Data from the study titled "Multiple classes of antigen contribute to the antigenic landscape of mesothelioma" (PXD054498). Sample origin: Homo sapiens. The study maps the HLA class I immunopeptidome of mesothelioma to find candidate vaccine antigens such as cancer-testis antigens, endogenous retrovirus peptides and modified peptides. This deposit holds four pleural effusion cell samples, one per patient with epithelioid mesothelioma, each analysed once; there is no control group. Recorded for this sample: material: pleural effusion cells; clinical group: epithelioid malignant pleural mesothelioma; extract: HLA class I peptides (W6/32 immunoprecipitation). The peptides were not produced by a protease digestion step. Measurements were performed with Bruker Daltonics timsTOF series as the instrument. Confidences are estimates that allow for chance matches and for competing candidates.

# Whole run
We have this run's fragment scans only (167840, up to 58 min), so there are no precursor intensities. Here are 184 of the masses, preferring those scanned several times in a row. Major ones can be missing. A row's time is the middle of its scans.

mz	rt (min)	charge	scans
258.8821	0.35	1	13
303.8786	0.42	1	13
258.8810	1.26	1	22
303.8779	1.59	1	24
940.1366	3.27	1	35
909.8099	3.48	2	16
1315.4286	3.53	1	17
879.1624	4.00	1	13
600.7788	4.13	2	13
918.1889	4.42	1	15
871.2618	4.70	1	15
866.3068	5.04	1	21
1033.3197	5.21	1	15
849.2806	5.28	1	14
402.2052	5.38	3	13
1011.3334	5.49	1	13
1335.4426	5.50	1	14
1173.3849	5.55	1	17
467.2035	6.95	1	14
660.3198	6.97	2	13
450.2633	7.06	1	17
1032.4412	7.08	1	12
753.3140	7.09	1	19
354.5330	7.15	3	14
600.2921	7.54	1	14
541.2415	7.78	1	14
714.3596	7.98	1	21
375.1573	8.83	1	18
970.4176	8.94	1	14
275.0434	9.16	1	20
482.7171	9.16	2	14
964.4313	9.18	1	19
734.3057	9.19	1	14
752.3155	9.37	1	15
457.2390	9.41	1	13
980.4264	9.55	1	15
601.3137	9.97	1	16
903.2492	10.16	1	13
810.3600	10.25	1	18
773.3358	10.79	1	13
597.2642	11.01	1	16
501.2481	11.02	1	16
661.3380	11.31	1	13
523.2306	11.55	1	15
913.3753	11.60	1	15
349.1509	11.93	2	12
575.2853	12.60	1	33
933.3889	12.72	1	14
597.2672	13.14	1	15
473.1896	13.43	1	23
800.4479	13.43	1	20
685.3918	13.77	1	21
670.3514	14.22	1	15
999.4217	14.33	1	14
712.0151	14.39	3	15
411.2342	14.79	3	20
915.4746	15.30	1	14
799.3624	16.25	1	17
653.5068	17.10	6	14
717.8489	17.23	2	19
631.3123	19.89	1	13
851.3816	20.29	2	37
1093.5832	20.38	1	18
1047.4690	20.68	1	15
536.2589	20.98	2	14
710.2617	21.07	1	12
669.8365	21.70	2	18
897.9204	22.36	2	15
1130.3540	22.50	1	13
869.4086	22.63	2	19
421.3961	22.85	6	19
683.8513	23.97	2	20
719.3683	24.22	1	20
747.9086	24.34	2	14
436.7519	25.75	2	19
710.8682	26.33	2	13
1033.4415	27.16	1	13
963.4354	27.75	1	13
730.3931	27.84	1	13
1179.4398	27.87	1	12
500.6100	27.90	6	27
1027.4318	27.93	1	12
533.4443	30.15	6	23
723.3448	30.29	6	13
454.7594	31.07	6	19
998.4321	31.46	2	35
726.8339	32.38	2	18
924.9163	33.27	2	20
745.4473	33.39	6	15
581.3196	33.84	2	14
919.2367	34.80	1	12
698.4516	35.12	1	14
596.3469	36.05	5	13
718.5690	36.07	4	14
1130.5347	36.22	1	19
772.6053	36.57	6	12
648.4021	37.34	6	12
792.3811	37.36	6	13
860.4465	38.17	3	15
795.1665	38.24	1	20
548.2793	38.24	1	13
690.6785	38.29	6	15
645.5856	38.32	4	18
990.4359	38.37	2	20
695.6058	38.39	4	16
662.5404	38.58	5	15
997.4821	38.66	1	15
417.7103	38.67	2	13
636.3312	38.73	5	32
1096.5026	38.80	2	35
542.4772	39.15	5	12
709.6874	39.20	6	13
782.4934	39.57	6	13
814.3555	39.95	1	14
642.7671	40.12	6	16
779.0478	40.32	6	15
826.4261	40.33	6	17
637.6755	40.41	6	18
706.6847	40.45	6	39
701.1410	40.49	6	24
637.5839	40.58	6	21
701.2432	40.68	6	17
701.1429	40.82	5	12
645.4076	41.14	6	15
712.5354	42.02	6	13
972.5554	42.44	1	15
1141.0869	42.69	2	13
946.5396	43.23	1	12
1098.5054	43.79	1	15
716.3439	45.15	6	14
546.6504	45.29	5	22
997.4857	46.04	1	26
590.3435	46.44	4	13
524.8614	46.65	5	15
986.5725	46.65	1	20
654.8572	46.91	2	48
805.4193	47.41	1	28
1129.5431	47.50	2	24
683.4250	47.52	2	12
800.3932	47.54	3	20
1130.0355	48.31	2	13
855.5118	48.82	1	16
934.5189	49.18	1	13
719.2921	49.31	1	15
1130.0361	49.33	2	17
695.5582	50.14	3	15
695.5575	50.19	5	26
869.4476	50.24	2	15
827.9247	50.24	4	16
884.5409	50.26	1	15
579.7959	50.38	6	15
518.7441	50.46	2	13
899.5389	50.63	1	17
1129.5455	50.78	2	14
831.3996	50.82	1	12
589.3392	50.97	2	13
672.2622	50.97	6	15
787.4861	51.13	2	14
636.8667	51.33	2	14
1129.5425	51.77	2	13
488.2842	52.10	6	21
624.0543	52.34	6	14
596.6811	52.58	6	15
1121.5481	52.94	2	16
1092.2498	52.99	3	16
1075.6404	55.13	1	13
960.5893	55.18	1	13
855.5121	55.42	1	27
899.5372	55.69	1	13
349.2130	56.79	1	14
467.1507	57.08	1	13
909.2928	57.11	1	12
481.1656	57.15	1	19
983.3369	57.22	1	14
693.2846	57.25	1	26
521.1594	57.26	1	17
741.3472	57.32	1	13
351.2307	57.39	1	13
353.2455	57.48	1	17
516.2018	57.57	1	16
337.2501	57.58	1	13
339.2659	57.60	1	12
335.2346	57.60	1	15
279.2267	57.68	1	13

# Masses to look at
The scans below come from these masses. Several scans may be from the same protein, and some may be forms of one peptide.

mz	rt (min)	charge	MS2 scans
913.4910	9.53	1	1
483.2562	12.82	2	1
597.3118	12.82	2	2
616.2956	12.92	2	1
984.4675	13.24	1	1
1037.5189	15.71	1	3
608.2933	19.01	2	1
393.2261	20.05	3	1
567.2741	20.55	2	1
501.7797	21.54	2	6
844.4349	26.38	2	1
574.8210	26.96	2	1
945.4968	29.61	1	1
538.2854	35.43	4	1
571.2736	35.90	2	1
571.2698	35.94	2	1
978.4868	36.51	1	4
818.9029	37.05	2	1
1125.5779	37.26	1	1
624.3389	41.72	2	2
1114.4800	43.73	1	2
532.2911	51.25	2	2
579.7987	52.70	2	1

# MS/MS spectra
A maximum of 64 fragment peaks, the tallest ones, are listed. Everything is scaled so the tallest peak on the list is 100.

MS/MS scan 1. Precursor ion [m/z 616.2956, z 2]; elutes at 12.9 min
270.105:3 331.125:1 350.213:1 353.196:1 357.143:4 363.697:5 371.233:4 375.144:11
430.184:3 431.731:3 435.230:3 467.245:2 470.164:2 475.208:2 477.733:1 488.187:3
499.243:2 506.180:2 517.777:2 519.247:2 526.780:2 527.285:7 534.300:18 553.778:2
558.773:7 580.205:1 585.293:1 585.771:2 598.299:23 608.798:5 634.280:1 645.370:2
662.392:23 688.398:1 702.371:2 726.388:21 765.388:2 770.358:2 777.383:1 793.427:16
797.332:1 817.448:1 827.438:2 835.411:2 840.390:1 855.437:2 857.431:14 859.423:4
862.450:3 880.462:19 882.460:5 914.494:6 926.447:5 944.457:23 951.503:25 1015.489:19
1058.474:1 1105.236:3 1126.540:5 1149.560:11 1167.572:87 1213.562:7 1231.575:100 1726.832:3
Fragment ions:
* 270.105 = b_3-H2O
* 357.143 = b_4-H2O
* 363.697 = y_5++
* 371.233 = y_3-CH4SO
* 375.144 = b_4
* 435.230 = y_3
* 488.187 = b_5-H2O
* 499.243 = y_8-H2O++
* 506.180 = b_5
* 526.780 = y_9-CH4SO++
* 534.300 = y_4-CH4SO
* 558.773 = y_9++
* 598.299 = y_4
* 634.280 = b_6
* 662.392 = y_5-CH4SO
* 726.388 = y_5
* 793.427 = y_6-CH4SO
* 797.332 = b_7
* 840.390 = y_6-NH3
* 857.431 = y_6
* 880.462 = y_7-CH4SO
* 926.447 = y_7-H2O
* 944.457 = y_7
* 951.503 = y_8-CH4SO
* 1015.489 = y_8
* 1231.575 = precursor
Proposed sequence: DTASMKYIM(ox)R [0.99]

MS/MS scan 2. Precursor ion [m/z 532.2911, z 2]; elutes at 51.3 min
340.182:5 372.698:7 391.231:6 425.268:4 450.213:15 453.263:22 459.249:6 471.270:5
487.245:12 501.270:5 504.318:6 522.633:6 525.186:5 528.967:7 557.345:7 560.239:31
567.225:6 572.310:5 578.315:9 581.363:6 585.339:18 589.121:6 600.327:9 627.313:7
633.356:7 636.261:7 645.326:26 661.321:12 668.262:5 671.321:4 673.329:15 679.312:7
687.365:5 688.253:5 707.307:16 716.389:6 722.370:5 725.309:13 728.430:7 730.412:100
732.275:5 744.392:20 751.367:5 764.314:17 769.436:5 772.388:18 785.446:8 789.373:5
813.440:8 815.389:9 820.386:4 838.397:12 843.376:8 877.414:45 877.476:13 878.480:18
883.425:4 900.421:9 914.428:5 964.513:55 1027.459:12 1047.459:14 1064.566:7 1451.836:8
Fragment ions:
* 340.182 = internal PEI
* 391.231 = y_3
* 453.263 = internal PEIL
* 487.245 = internal FPEI
* 504.318 = y_4
* 581.363 = internal PEILK
* 633.356 = y_5
* 730.412 = y_6
* 877.476 = y_7
* 964.513 = y_8
Proposed sequence: VSFPEILKM [0.99]

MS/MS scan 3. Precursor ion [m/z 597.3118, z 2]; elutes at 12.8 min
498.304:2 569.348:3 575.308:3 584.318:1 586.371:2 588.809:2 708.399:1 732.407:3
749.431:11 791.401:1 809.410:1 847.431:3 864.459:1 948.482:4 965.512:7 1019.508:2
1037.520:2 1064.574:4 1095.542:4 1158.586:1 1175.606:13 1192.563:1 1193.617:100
Fragment ions:
* 498.304 = y_4-NH3
* 569.348 = y_5-NH3
* 586.371 = y_5
* 732.407 = y_6-NH3
* 749.431 = y_6
* 847.431 = y_7-NH3
* 864.459 = y_7
* 948.482 = y_8-NH3
* 965.512 = y_8
* 1019.508 = b_9
* 1064.574 = y_9
* 1193.617 = precursor
Proposed sequence: EVTDYAIARR [0.99]

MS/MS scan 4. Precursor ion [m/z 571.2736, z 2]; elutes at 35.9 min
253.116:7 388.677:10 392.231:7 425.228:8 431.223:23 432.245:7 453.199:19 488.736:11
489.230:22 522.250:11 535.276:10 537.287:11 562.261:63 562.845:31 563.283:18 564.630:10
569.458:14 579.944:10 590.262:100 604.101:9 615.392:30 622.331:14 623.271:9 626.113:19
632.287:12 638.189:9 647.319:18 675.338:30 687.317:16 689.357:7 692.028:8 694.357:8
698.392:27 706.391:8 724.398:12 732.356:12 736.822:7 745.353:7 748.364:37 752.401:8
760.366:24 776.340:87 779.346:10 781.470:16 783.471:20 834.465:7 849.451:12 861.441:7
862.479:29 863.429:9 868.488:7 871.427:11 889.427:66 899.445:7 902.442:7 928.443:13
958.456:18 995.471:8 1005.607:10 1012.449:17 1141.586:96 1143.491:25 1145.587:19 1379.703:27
Fragment ions:
* 253.116 = y_2
* 388.677 = b_6++
* 453.199 = b_4
* 488.736 = b_8++
* 562.261 = precursor-H2O++
* 590.262 = b_5
* 776.340 = b_6
* 861.441 = a_7
* 871.427 = b_7-H2O
* 889.427 = b_7
* 958.456 = b_8-H2O
Proposed sequence: DVTHHWISF [0.99]

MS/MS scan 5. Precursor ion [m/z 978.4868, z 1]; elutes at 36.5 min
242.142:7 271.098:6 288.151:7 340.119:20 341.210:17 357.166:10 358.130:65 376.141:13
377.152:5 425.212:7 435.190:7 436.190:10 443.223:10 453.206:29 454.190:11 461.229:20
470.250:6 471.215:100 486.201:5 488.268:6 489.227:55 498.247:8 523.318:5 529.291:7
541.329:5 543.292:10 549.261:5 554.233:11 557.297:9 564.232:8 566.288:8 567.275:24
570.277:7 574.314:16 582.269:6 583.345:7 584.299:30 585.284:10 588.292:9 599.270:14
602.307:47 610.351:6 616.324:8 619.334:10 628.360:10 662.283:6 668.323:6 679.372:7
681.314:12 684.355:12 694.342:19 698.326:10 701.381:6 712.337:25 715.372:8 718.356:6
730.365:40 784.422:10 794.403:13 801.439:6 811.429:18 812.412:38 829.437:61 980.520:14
Fragment ions:
* 288.151 = internal SSI
* 341.210 = internal IQV
* 358.130 = b_4-H2O
* 376.141 = b_4
* 461.229 = a_5
* 471.215 = b_5-H2O
* 489.227 = b_5
* 574.314 = a_6
* 584.299 = b_6-H2O
* 585.284 = b_6-NH3
* 602.307 = b_6
* 730.365 = b_7
* 801.439 = a_8
* 811.429 = b_8-H2O
* 812.412 = b_8-NH3
* 829.437 = b_8
Proposed sequence: NSSSIIQVM [0.99]

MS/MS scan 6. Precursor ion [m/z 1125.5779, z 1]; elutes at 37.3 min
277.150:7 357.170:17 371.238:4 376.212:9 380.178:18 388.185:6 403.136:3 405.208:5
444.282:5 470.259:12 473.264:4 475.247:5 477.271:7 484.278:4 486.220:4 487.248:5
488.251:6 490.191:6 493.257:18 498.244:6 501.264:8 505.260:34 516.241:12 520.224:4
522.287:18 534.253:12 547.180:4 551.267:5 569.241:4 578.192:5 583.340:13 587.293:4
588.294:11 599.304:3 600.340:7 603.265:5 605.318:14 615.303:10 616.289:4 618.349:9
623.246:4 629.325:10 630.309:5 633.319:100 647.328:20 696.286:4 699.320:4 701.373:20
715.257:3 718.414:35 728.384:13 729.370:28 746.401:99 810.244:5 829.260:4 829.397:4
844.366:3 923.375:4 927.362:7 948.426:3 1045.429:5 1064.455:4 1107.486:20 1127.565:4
Fragment ions:
* 277.150 = b_2
* 357.170 = internal VEQ
* 376.212 = b_3
* 380.178 = y_3
* 470.259 = internal IVEQ
* 475.247 = y_4-H2O
* 477.271 = a_4
* 487.248 = b_4-H2O
* 493.257 = y_4
* 505.260 = b_4
* 605.318 = a_5
* 615.303 = b_5-H2O
* 616.289 = b_5-NH3
* 633.319 = b_5
* 718.414 = a_6
* 728.384 = b_6-H2O
* 729.370 = b_6-NH3
* 746.401 = b_6
Proposed sequence: YIVEQIPTY [0.99]

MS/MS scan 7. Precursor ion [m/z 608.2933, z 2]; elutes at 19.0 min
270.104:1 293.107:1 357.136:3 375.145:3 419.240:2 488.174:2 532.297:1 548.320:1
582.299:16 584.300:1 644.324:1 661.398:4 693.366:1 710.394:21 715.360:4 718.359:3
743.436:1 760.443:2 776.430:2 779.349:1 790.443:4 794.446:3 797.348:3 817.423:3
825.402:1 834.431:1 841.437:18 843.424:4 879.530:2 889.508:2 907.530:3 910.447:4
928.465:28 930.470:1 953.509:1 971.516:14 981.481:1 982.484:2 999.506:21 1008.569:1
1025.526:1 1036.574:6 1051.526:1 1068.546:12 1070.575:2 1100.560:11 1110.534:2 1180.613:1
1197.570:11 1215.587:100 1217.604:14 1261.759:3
Compared with scan 1, this peptide measures about 16.00 Da lighter. Shared peaks include scan 1's b_4 and b_7. Moved by the same mass: that scan's y_4 to 582.299, y_5 to 710.394, y_6 to 841.437, y_7 to 928.465, y_8 to 999.506.
Fragment ions:
* 270.104 = b_3-H2O
* 357.136 = b_4-H2O
* 375.145 = b_4
* 419.240 = y_3
* 488.174 = b_5-H2O
* 582.299 = y_4
* 693.366 = y_5-NH3
* 710.394 = y_5
* 779.349 = b_7-H2O
* 797.348 = b_7
* 841.437 = y_6
* 910.447 = b_8
* 928.465 = y_7
* 981.481 = y_8-H2O
* 982.484 = y_8-NH3
* 999.506 = y_8
* 1100.560 = y_9
* 1215.587 = precursor
Proposed sequence: DTASMKYIMR [0.99]

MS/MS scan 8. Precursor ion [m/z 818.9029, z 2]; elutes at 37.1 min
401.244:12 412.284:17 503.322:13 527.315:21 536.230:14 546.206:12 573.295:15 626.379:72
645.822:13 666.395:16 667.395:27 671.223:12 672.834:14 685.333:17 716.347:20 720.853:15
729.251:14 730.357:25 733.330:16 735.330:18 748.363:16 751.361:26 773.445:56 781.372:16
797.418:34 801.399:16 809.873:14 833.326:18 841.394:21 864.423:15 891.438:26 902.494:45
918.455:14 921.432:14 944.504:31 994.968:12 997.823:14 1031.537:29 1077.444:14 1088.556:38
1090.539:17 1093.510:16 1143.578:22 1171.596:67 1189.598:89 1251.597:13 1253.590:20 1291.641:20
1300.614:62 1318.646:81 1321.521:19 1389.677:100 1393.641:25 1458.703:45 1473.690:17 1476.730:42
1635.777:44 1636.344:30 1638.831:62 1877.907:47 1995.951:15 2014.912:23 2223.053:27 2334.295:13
Fragment ions:
* 412.284 = b_4
* 527.315 = b_5
* 626.379 = b_6
* 730.357 = b_14-NH3++
* 773.445 = b_7
* 902.494 = b_8
* 1031.537 = b_9
* 1088.556 = b_10
* 1171.596 = b_11-H2O
* 1189.598 = b_11
* 1300.614 = b_12-H2O
* 1318.646 = b_12
* 1389.677 = b_13
* 1458.703 = b_14-H2O
* 1476.730 = b_14
Proposed sequence: KAVLDVFEEGTEASAA [0.99]

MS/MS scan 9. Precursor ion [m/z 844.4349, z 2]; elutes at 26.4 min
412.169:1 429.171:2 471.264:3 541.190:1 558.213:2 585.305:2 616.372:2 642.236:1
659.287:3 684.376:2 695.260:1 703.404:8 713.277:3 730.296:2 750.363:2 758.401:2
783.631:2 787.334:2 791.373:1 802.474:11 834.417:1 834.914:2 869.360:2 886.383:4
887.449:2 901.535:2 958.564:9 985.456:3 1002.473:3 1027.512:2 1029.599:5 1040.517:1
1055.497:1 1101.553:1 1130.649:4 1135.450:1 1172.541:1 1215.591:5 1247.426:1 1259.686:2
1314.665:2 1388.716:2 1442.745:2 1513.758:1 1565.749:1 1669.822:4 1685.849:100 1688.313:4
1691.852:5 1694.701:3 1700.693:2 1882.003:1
Fragment ions:
* 429.171 = b_4
* 471.264 = y_9-NH3++
* 541.190 = b_5-NH3
* 558.213 = b_5
* 616.372 = y_5
* 642.236 = b_6-NH3
* 703.404 = y_6
* 713.277 = b_7-NH3
* 730.296 = b_7
* 802.474 = y_7
* 869.360 = b_9-NH3
* 886.383 = b_9
* 901.535 = y_8
* 958.564 = y_9
* 985.456 = b_10
* 1029.599 = y_10
* 1130.649 = y_11
* 1259.686 = y_12
* 1388.716 = y_13
* 1513.758 = b_15
Proposed sequence: NGQEETAGVVSTNLIR [0.99]
Further peaks fit a co-eluting peptide: WGKVNVDEVGGEALGR, 2+, precursor 843.43. Ions: b_5 585.305, b_6 684.376, y_8 758.401, y_9 887.449, y_10 1002.473, b_9 1027.512, y_11 1101.553, y_12 1215.591, y_13 1314.665, y_14 1442.745

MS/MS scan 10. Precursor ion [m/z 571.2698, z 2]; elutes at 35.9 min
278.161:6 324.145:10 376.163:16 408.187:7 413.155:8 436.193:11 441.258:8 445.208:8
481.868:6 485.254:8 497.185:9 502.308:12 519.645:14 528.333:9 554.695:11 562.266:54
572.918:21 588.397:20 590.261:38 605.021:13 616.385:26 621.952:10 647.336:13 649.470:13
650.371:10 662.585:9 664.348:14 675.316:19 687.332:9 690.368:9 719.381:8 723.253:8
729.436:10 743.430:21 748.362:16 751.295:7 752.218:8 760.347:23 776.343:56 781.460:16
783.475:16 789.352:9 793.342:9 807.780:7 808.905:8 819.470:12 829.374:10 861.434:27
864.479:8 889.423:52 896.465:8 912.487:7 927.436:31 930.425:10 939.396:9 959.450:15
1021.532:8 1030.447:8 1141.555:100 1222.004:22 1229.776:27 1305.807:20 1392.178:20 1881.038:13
Same precursor as scan 4 and at about the same time. Shared peaks include that scan's b_5, b_6 and b_7.
Fragment ions:
* 376.163 = internal THH
* 445.208 = b_7++
* 562.266 = precursor-H2O++
* 590.261 = b_5
* 776.343 = b_6
* 861.434 = a_7
* 889.423 = b_7
* 927.436 = y_7
Proposed sequence: DVTHHWISF [0.99]

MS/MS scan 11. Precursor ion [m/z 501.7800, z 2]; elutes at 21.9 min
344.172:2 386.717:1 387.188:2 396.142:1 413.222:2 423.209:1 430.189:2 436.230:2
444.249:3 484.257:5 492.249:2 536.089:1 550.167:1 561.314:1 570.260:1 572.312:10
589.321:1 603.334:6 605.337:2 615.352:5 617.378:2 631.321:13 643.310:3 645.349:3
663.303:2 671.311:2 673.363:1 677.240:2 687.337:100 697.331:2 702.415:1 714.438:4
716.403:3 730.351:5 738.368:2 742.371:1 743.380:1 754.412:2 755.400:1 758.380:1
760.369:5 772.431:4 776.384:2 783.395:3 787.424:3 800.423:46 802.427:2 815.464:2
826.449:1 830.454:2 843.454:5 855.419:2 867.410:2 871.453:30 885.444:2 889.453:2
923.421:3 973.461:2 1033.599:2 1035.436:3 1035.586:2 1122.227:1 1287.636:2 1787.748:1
Fragment ions:
* 344.172 = b_6++
* 430.189 = internal VSQD
* 436.230 = b_8++
* 444.249 = b_4
* 572.312 = b_5
* 687.337 = b_6
* 772.431 = a_7
* 783.395 = b_7-NH3
* 800.423 = b_7
* 843.454 = a_8
* 871.453 = b_8
Proposed sequence: TRVSQDIAL [0.75]

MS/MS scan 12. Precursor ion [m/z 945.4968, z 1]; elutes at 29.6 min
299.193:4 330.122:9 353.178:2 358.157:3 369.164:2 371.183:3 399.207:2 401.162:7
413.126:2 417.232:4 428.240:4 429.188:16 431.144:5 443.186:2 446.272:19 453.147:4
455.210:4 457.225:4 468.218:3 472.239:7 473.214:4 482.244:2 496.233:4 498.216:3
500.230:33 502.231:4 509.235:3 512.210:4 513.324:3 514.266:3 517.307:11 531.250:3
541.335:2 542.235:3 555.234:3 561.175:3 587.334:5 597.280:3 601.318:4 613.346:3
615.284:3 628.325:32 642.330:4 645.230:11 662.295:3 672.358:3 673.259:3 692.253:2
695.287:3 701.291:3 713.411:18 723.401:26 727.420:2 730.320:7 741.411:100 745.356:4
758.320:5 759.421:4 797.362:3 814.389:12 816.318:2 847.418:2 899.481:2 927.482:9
Fragment ions:
* 330.122 = b_3
* 358.157 = internal EEV
* 428.240 = internal EVAK
* 429.188 = b_4
* 446.272 = y_3
* 472.239 = a_5
* 500.230 = b_5
* 517.307 = y_4
* 628.325 = b_6
* 713.411 = a_7
* 723.401 = b_7-H2O
* 741.411 = b_7
* 927.482 = precursor-H2O
Proposed sequence: AEEVAKLW [0.99]

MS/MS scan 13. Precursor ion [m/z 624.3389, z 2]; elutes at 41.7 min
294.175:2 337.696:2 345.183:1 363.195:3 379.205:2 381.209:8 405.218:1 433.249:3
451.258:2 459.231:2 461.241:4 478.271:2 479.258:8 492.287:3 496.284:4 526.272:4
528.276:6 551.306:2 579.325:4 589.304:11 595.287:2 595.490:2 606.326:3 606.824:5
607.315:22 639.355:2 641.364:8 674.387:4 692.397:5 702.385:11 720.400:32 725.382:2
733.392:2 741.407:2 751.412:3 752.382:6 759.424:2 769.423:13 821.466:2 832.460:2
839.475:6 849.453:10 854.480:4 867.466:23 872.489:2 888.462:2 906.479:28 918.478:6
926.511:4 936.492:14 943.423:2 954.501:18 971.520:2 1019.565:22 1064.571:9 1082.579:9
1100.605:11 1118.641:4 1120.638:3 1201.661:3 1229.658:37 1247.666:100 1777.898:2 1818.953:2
Fragment ions:
* 294.175 = y_2
* 363.195 = y_3-H2O
* 379.205 = internal LHQ
* 381.209 = y_3
* 451.258 = a_4
* 461.241 = b_4-H2O
* 478.271 = internal VLHQ
* 479.258 = b_4
* 492.287 = internal LHQI
* 526.272 = internal HQIF
* 528.276 = y_4
* 551.306 = y_9-NH3++
* 579.325 = a_5
* 589.304 = b_5-H2O
* 607.315 = b_5
* 641.364 = y_5
* 692.397 = a_6
* 702.385 = b_6-H2O
* 720.400 = b_6
* 751.412 = y_6-H2O
* 752.382 = y_6-NH3
* 769.423 = y_6
* 839.475 = a_7
* 849.453 = b_7-H2O
* 867.466 = b_7
* 888.462 = y_7-H2O
* 906.479 = y_7
* 926.511 = a_8
* 936.492 = b_8-H2O
* 954.501 = b_8
* 1019.565 = y_8
* 1064.571 = b_9-H2O
* 1082.579 = b_9
* 1100.605 = y_9-H2O
* 1118.641 = y_9
* 1247.666 = precursor
Proposed sequence: EVLHQIFSKF [0.99]

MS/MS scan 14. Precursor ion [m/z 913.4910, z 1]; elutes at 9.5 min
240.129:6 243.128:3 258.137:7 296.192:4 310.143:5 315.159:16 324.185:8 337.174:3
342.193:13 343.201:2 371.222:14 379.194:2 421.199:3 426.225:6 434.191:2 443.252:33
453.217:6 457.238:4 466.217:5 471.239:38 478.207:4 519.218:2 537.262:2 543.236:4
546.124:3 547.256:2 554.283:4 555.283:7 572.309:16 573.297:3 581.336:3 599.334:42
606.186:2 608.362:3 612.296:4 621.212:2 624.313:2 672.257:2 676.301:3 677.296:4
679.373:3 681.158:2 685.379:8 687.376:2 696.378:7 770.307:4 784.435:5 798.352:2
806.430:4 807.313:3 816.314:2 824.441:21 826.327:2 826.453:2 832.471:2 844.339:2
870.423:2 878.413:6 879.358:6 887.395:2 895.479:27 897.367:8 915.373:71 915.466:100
Fragment ions:
* 240.129 = internal EK-H2O
* 243.128 = internal IE
* 258.137 = internal EK
* 315.159 = y_3
* 342.193 = b_3
* 343.201 = b_3 isotope
* 371.222 = internal IEK
* 426.225 = y_4-NH3
* 443.252 = y_4
* 453.217 = b_4-H2O
* 471.239 = b_4
* 554.283 = y_5-H2O
* 555.283 = y_5-NH3
* 572.309 = y_5
* 581.336 = b_5-H2O
* 599.334 = b_5
* 679.373 = b_6-NH3
* 685.379 = y_6
* 696.378 = b_6
* 784.435 = y_7
* 806.430 = b_7-H2O
* 824.441 = b_7
* 895.479 = precursor-H2O
Proposed sequence: EVIEKPQA [0.99]

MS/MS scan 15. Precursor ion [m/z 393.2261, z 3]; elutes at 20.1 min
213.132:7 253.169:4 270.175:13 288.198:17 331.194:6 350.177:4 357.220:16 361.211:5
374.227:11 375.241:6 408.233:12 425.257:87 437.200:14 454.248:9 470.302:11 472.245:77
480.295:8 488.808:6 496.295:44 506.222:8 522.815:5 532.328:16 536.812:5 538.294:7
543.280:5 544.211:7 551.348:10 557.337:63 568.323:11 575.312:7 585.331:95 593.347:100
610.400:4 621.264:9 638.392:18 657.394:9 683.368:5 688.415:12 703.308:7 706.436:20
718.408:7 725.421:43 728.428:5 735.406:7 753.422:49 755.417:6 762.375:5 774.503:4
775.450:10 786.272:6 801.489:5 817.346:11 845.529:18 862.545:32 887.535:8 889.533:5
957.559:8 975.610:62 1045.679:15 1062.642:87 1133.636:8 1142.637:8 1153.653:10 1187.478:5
Fragment ions:
* 213.132 = y_3++
* 288.198 = y_2
* 357.220 = internal SIR
* 408.233 = y_3-NH3
* 425.257 = y_3
* 470.302 = internal SIRL
* 472.245 = b_4
* 496.295 = y_4
* 522.815 = y_9-H2O++
* 557.337 = a_5
* 585.331 = b_5
* 593.347 = y_5
* 706.436 = y_6
* 725.421 = a_7
* 735.406 = b_7-H2O
* 753.422 = b_7
* 975.610 = y_8
* 1062.642 = y_9
Proposed sequence: DSIRLPAHLR [0.99]

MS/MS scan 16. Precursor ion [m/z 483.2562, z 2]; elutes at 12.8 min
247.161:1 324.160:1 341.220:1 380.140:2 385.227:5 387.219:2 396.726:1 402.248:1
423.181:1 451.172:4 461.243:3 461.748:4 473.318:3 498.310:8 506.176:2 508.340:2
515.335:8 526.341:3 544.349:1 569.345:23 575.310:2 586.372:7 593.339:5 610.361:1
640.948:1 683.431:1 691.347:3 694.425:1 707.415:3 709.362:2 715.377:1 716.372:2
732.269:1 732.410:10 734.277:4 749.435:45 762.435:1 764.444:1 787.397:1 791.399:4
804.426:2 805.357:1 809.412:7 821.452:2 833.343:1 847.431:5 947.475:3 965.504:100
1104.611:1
Against scan 3, the neutral mass is about 228.11 Da lighter. Shared peaks include scan 3's y_5 and y_6. Shifted by that mass: scan 3's b_9 to 791.399 (b_7 here).
Fragment ions:
* 341.220 = internal IAR
* 380.140 = b_3
* 385.227 = y_3-NH3
* 402.248 = y_3
* 423.181 = a_4
* 451.172 = b_4
* 498.310 = y_4-NH3
* 515.335 = y_4
* 569.345 = y_5-NH3
* 586.372 = y_5
* 732.410 = y_6-NH3
* 749.435 = y_6
* 791.399 = b_7
* 847.431 = y_7-NH3
* 965.504 = precursor
Proposed sequence: TDYAIARR [0.98]

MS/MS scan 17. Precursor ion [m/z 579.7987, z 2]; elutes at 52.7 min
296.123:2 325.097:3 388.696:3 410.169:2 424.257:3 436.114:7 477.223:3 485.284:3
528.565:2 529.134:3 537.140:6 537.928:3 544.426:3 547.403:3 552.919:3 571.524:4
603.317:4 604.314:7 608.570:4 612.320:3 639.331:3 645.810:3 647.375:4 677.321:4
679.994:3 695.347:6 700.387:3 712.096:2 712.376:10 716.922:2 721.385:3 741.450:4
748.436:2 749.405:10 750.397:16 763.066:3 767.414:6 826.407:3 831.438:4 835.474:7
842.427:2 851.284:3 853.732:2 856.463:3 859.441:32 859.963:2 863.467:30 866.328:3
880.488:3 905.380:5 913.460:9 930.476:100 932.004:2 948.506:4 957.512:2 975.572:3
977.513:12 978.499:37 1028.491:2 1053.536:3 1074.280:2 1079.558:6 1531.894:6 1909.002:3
Fragment ions:
* 296.123 = y_2
* 603.317 = b_5
* 695.347 = y_5-NH3
* 712.376 = y_5
* 750.397 = b_6
* 835.474 = a_7
* 842.427 = y_6-NH3
* 859.441 = y_6
* 863.467 = b_7
* 913.460 = y_7-NH3
* 930.476 = y_7
* 977.513 = b_8
Proposed sequence: DIAFRFLNY [0.99]

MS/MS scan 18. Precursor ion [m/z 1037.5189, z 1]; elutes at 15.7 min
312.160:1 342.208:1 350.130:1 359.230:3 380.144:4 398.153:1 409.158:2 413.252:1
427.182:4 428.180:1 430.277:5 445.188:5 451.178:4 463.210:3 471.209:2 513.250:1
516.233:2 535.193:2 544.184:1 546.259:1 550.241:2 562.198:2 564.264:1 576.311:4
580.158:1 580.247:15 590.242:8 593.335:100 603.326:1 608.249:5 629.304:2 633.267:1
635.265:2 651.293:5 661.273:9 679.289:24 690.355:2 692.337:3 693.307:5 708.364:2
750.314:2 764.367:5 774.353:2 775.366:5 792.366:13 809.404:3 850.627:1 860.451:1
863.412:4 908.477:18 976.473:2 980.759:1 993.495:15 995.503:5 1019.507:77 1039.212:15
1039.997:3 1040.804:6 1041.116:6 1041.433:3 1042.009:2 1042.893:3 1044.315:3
Against scan 3, the neutral mass is about 156.10 Da lighter. Shifted by that mass: scan 3's b_9 to 863.412 (b_8 here), y_5 to 430.277 (y_4 here), y_6 to 593.335 (y_5 here), y_7 to 708.364 (y_6 here), y_8 to 809.404 (y_7 here).
Fragment ions:
* 350.130 = internal DYA
* 359.230 = y_3
* 380.144 = internal TDY
* 413.252 = y_4-NH3
* 427.182 = b_4-H2O
* 428.180 = b_4-H2O isotope
* 430.277 = y_4
* 445.188 = b_4
* 451.178 = internal TDYA
* 463.210 = internal DYAI
* 576.311 = y_5-NH3
* 580.247 = a_5
* 590.242 = b_5-H2O
* 593.335 = y_5
* 608.249 = b_5
* 651.293 = a_6
* 661.273 = b_6-H2O
* 679.289 = b_6
* 690.355 = y_6-H2O
* 708.364 = y_6
* 764.367 = a_7
* 774.353 = b_7-H2O
* 792.366 = b_7
* 809.404 = y_7
* 863.412 = b_8
* 908.477 = y_8
* 1019.507 = precursor-H2O
Proposed sequence: EVTDYAIAR [0.99]

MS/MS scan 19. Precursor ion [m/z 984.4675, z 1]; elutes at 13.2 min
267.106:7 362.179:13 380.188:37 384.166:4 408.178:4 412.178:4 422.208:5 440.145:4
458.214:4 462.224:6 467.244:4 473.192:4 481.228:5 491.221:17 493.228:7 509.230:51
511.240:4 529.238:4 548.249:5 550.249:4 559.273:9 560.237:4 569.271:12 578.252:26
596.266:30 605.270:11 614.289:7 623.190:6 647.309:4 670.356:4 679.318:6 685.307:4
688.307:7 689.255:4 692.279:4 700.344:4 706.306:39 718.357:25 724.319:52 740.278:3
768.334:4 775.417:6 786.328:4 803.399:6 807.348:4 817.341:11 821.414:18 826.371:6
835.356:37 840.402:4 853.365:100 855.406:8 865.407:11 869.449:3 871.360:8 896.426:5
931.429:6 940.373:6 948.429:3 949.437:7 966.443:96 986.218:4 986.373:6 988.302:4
Fragment ions:
* 267.106 = b_2
* 380.188 = b_3
* 458.214 = y_4-H2O
* 481.228 = a_4
* 491.221 = b_4-H2O
* 509.230 = b_4
* 578.252 = b_5-H2O
* 596.266 = b_5
* 605.270 = y_5
* 700.344 = y_6-H2O
* 706.306 = b_6-H2O
* 718.357 = y_6
* 724.319 = b_6
* 835.356 = b_7-H2O
* 853.365 = b_7
* 855.406 = y_7
* 966.443 = precursor-H2O
Proposed sequence: EHLESQEL [0.90]

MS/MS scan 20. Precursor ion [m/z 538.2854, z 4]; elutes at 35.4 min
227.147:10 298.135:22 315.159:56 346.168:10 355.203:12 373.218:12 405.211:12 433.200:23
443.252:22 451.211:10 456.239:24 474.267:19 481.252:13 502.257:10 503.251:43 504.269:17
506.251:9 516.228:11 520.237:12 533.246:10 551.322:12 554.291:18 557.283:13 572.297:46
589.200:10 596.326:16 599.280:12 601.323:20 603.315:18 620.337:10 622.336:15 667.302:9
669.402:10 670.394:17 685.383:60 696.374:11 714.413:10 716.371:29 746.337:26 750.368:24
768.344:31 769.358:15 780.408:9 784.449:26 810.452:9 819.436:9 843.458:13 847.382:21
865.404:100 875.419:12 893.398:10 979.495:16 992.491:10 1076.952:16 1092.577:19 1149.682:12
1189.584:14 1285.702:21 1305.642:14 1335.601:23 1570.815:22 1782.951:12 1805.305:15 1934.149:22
Compared with scan 14, the neutral mass is about 1236.63 Da heavier. Recurring here: scan 14's y_3, y_4, y_5, y_6 and y_7.
Fragment ions:
* 298.135 = y_3-NH3
* 315.159 = y_3
* 346.168 = b_3
* 373.218 = internal PKF
* 405.211 = internal KFE
* 433.200 = b_7++
* 443.252 = y_4
* 456.239 = b_11+++
* 474.267 = b_4
* 502.257 = internal PKFE
* 504.269 = internal KFEV
* 520.237 = internal KFED
* 554.291 = y_5-H2O
* 572.297 = y_5
* 601.323 = internal PKFEV
* 603.315 = b_5-H2O
* 685.383 = y_6
* 714.413 = internal PKFEVI
* 750.368 = b_6
* 784.449 = y_7
* 847.382 = b_7-H2O
* 865.404 = b_7
* 1285.702 = y_11
Proposed sequence: PTFKFEDPKFEVIEKPQA [0.99]

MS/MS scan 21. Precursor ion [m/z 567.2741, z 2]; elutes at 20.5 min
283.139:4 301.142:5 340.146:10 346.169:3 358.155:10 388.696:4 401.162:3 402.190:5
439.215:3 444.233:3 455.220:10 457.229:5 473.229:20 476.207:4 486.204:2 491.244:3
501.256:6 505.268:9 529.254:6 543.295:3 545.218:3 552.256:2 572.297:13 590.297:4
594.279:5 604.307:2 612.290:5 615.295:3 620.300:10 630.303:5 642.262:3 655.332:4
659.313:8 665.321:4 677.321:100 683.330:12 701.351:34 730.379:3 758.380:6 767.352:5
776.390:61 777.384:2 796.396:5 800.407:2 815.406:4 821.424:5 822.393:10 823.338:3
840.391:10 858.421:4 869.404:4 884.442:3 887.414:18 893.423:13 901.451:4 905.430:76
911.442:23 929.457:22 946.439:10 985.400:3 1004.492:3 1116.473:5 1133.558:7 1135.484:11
Fragment ions:
* 340.146 = b_3-H2O
* 358.155 = b_3
* 388.696 = y_7++
* 401.162 = internal EVGD
* 402.190 = internal GDKT
* 439.215 = b_4-H2O
* 457.229 = b_4
* 505.268 = y_4
* 620.300 = y_5
* 659.313 = y_6-H2O
* 677.321 = y_6
* 758.380 = y_7-H2O
* 776.390 = y_7
* 777.384 = y_7 isotope
* 840.391 = b_8-H2O
* 858.421 = b_8
* 887.414 = y_8-H2O
* 901.451 = a_9
* 905.430 = y_8
* 911.442 = b_9-H2O
* 929.457 = b_9
* 1004.492 = y_9
Proposed sequence: EVEVGDKTAW [0.99]
Further peaks fit a co-eluting peptide: SVMNPKPSSW, 2+, precursor 566.77. Ions: y_4 476.207, y_5 604.307, y_6 701.351, y_7 815.406, y_8 946.439

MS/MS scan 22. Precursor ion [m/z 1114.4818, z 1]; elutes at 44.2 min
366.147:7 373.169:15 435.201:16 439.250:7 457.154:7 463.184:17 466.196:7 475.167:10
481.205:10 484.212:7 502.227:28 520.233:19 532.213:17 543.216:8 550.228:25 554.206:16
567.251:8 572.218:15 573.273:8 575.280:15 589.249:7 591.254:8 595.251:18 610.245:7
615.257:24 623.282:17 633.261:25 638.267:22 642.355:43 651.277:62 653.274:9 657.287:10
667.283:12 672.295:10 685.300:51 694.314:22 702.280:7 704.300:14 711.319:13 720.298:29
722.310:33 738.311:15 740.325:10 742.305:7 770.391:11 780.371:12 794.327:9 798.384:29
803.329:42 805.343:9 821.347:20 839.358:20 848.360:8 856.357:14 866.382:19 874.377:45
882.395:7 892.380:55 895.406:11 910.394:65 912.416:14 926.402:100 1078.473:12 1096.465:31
Fragment ions:
* 366.147 = internal SFM
* 373.169 = b_4
* 502.227 = b_5-H2O
* 520.233 = b_5
* 550.228 = internal PSFMS
* 595.251 = y_5
* 623.282 = a_6
* 633.261 = b_6-H2O
* 651.277 = b_6
* 720.298 = b_7-H2O
* 738.311 = b_7
* 821.347 = b_8-H2O
* 839.358 = b_8
* 882.395 = a_9
* 892.380 = b_9-H2O
* 910.394 = b_9
* 926.402 = y_8
* 1096.465 = precursor-H2O
Proposed sequence: TSPSFMSTAW [0.99]

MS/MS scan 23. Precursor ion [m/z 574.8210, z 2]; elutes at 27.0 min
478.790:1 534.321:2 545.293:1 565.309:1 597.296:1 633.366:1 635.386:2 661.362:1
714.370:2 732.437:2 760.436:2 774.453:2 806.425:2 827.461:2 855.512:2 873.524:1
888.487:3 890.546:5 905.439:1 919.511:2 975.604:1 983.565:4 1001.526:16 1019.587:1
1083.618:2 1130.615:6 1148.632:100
Fragment ions:
* 534.321 = y_4
* 597.296 = b_5-H2O
* 635.386 = y_5
* 714.370 = b_6
* 774.453 = y_6-NH3
* 827.461 = b_7
* 873.524 = y_7-NH3
* 890.546 = y_7
* 983.565 = b_8
* 1019.587 = y_8
* 1148.632 = precursor
Proposed sequence: EEVRTVIRF [0.90]

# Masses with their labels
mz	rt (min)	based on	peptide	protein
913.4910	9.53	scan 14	EVIEKPQA	ATP5PF
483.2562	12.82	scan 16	TDYAIARR	MCM6
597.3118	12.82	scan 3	EVTDYAIARR	MCM6
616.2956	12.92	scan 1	DTASMKYIM(ox)R	PLBD1
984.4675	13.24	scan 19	EHLESQEL	ETV6
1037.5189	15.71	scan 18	EVTDYAIAR	MCM6
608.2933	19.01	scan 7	DTASMKYIMR	PLBD1
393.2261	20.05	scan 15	DSIRLPAHLR	ETV6
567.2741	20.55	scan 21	EVEVGDKTAW	MEFV
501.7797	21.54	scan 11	TRVSQDIAL (uncertain)	MEFV, if the peptide is right
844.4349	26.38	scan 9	NGQEETAGVVSTNLIR	HLA-DPB1
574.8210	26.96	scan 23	EEVRTVIRF	ELK3
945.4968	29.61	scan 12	AEEVAKLW	ELK3
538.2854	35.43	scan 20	PTFKFEDPKFEVIEKPQA	ATP5PF
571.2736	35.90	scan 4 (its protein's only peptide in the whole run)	DVTHHWISF	SPRY4 (rests on one peptide)
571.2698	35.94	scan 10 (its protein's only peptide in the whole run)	DVTHHWISF	SPRY4 (rests on one peptide)
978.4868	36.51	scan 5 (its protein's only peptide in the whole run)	NSSSIIQVM	NCOA6 (rests on one peptide)
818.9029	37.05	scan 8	KAVLDVFEEGTEASAA	SERPINA3
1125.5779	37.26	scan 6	YIVEQIPTY	PLBD1
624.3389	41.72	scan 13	EVLHQIFSKF	PTBP3
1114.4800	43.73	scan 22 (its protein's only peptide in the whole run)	TSPSFMSTAW	HERPUD1 (rests on one peptide)
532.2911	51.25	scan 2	VSFPEILKM	ELK3
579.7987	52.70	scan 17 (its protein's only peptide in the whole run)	DIAFRFLNY	COQ5 (rests on one peptide)

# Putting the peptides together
- Scans 1, 6 and 7: 2 peptides of Phospholipase B-like 1 (PLBD1, Q6P4A8). These scans cover residues 375-383 and 446-455 of its 553 residues.
- Scans 2, 12 and 23: 3 peptides of ETS domain-containing protein Elk-3 (ELK3, P41970). These scans cover residues 38-45, 85-93 and 177-185 of its 407 residues.
- Scans 3, 16 and 18: 3 peptides of DNA replication licensing factor MCM6 (MCM6, Q14566). These scans cover residues 542-551 of its 821 residues.
- Scans 14 and 20: 2 peptides of ATP synthase peripheral stalk subunit F6, mitochondrial (ATP5PF, P18859). These scans cover residues 91-108 of its 108 residues.
- Scans 15 and 19: 2 peptides of Transcription factor ETV6 (ETV6, P41212). These scans cover residues 46-55 and 435-442 of its 452 residues.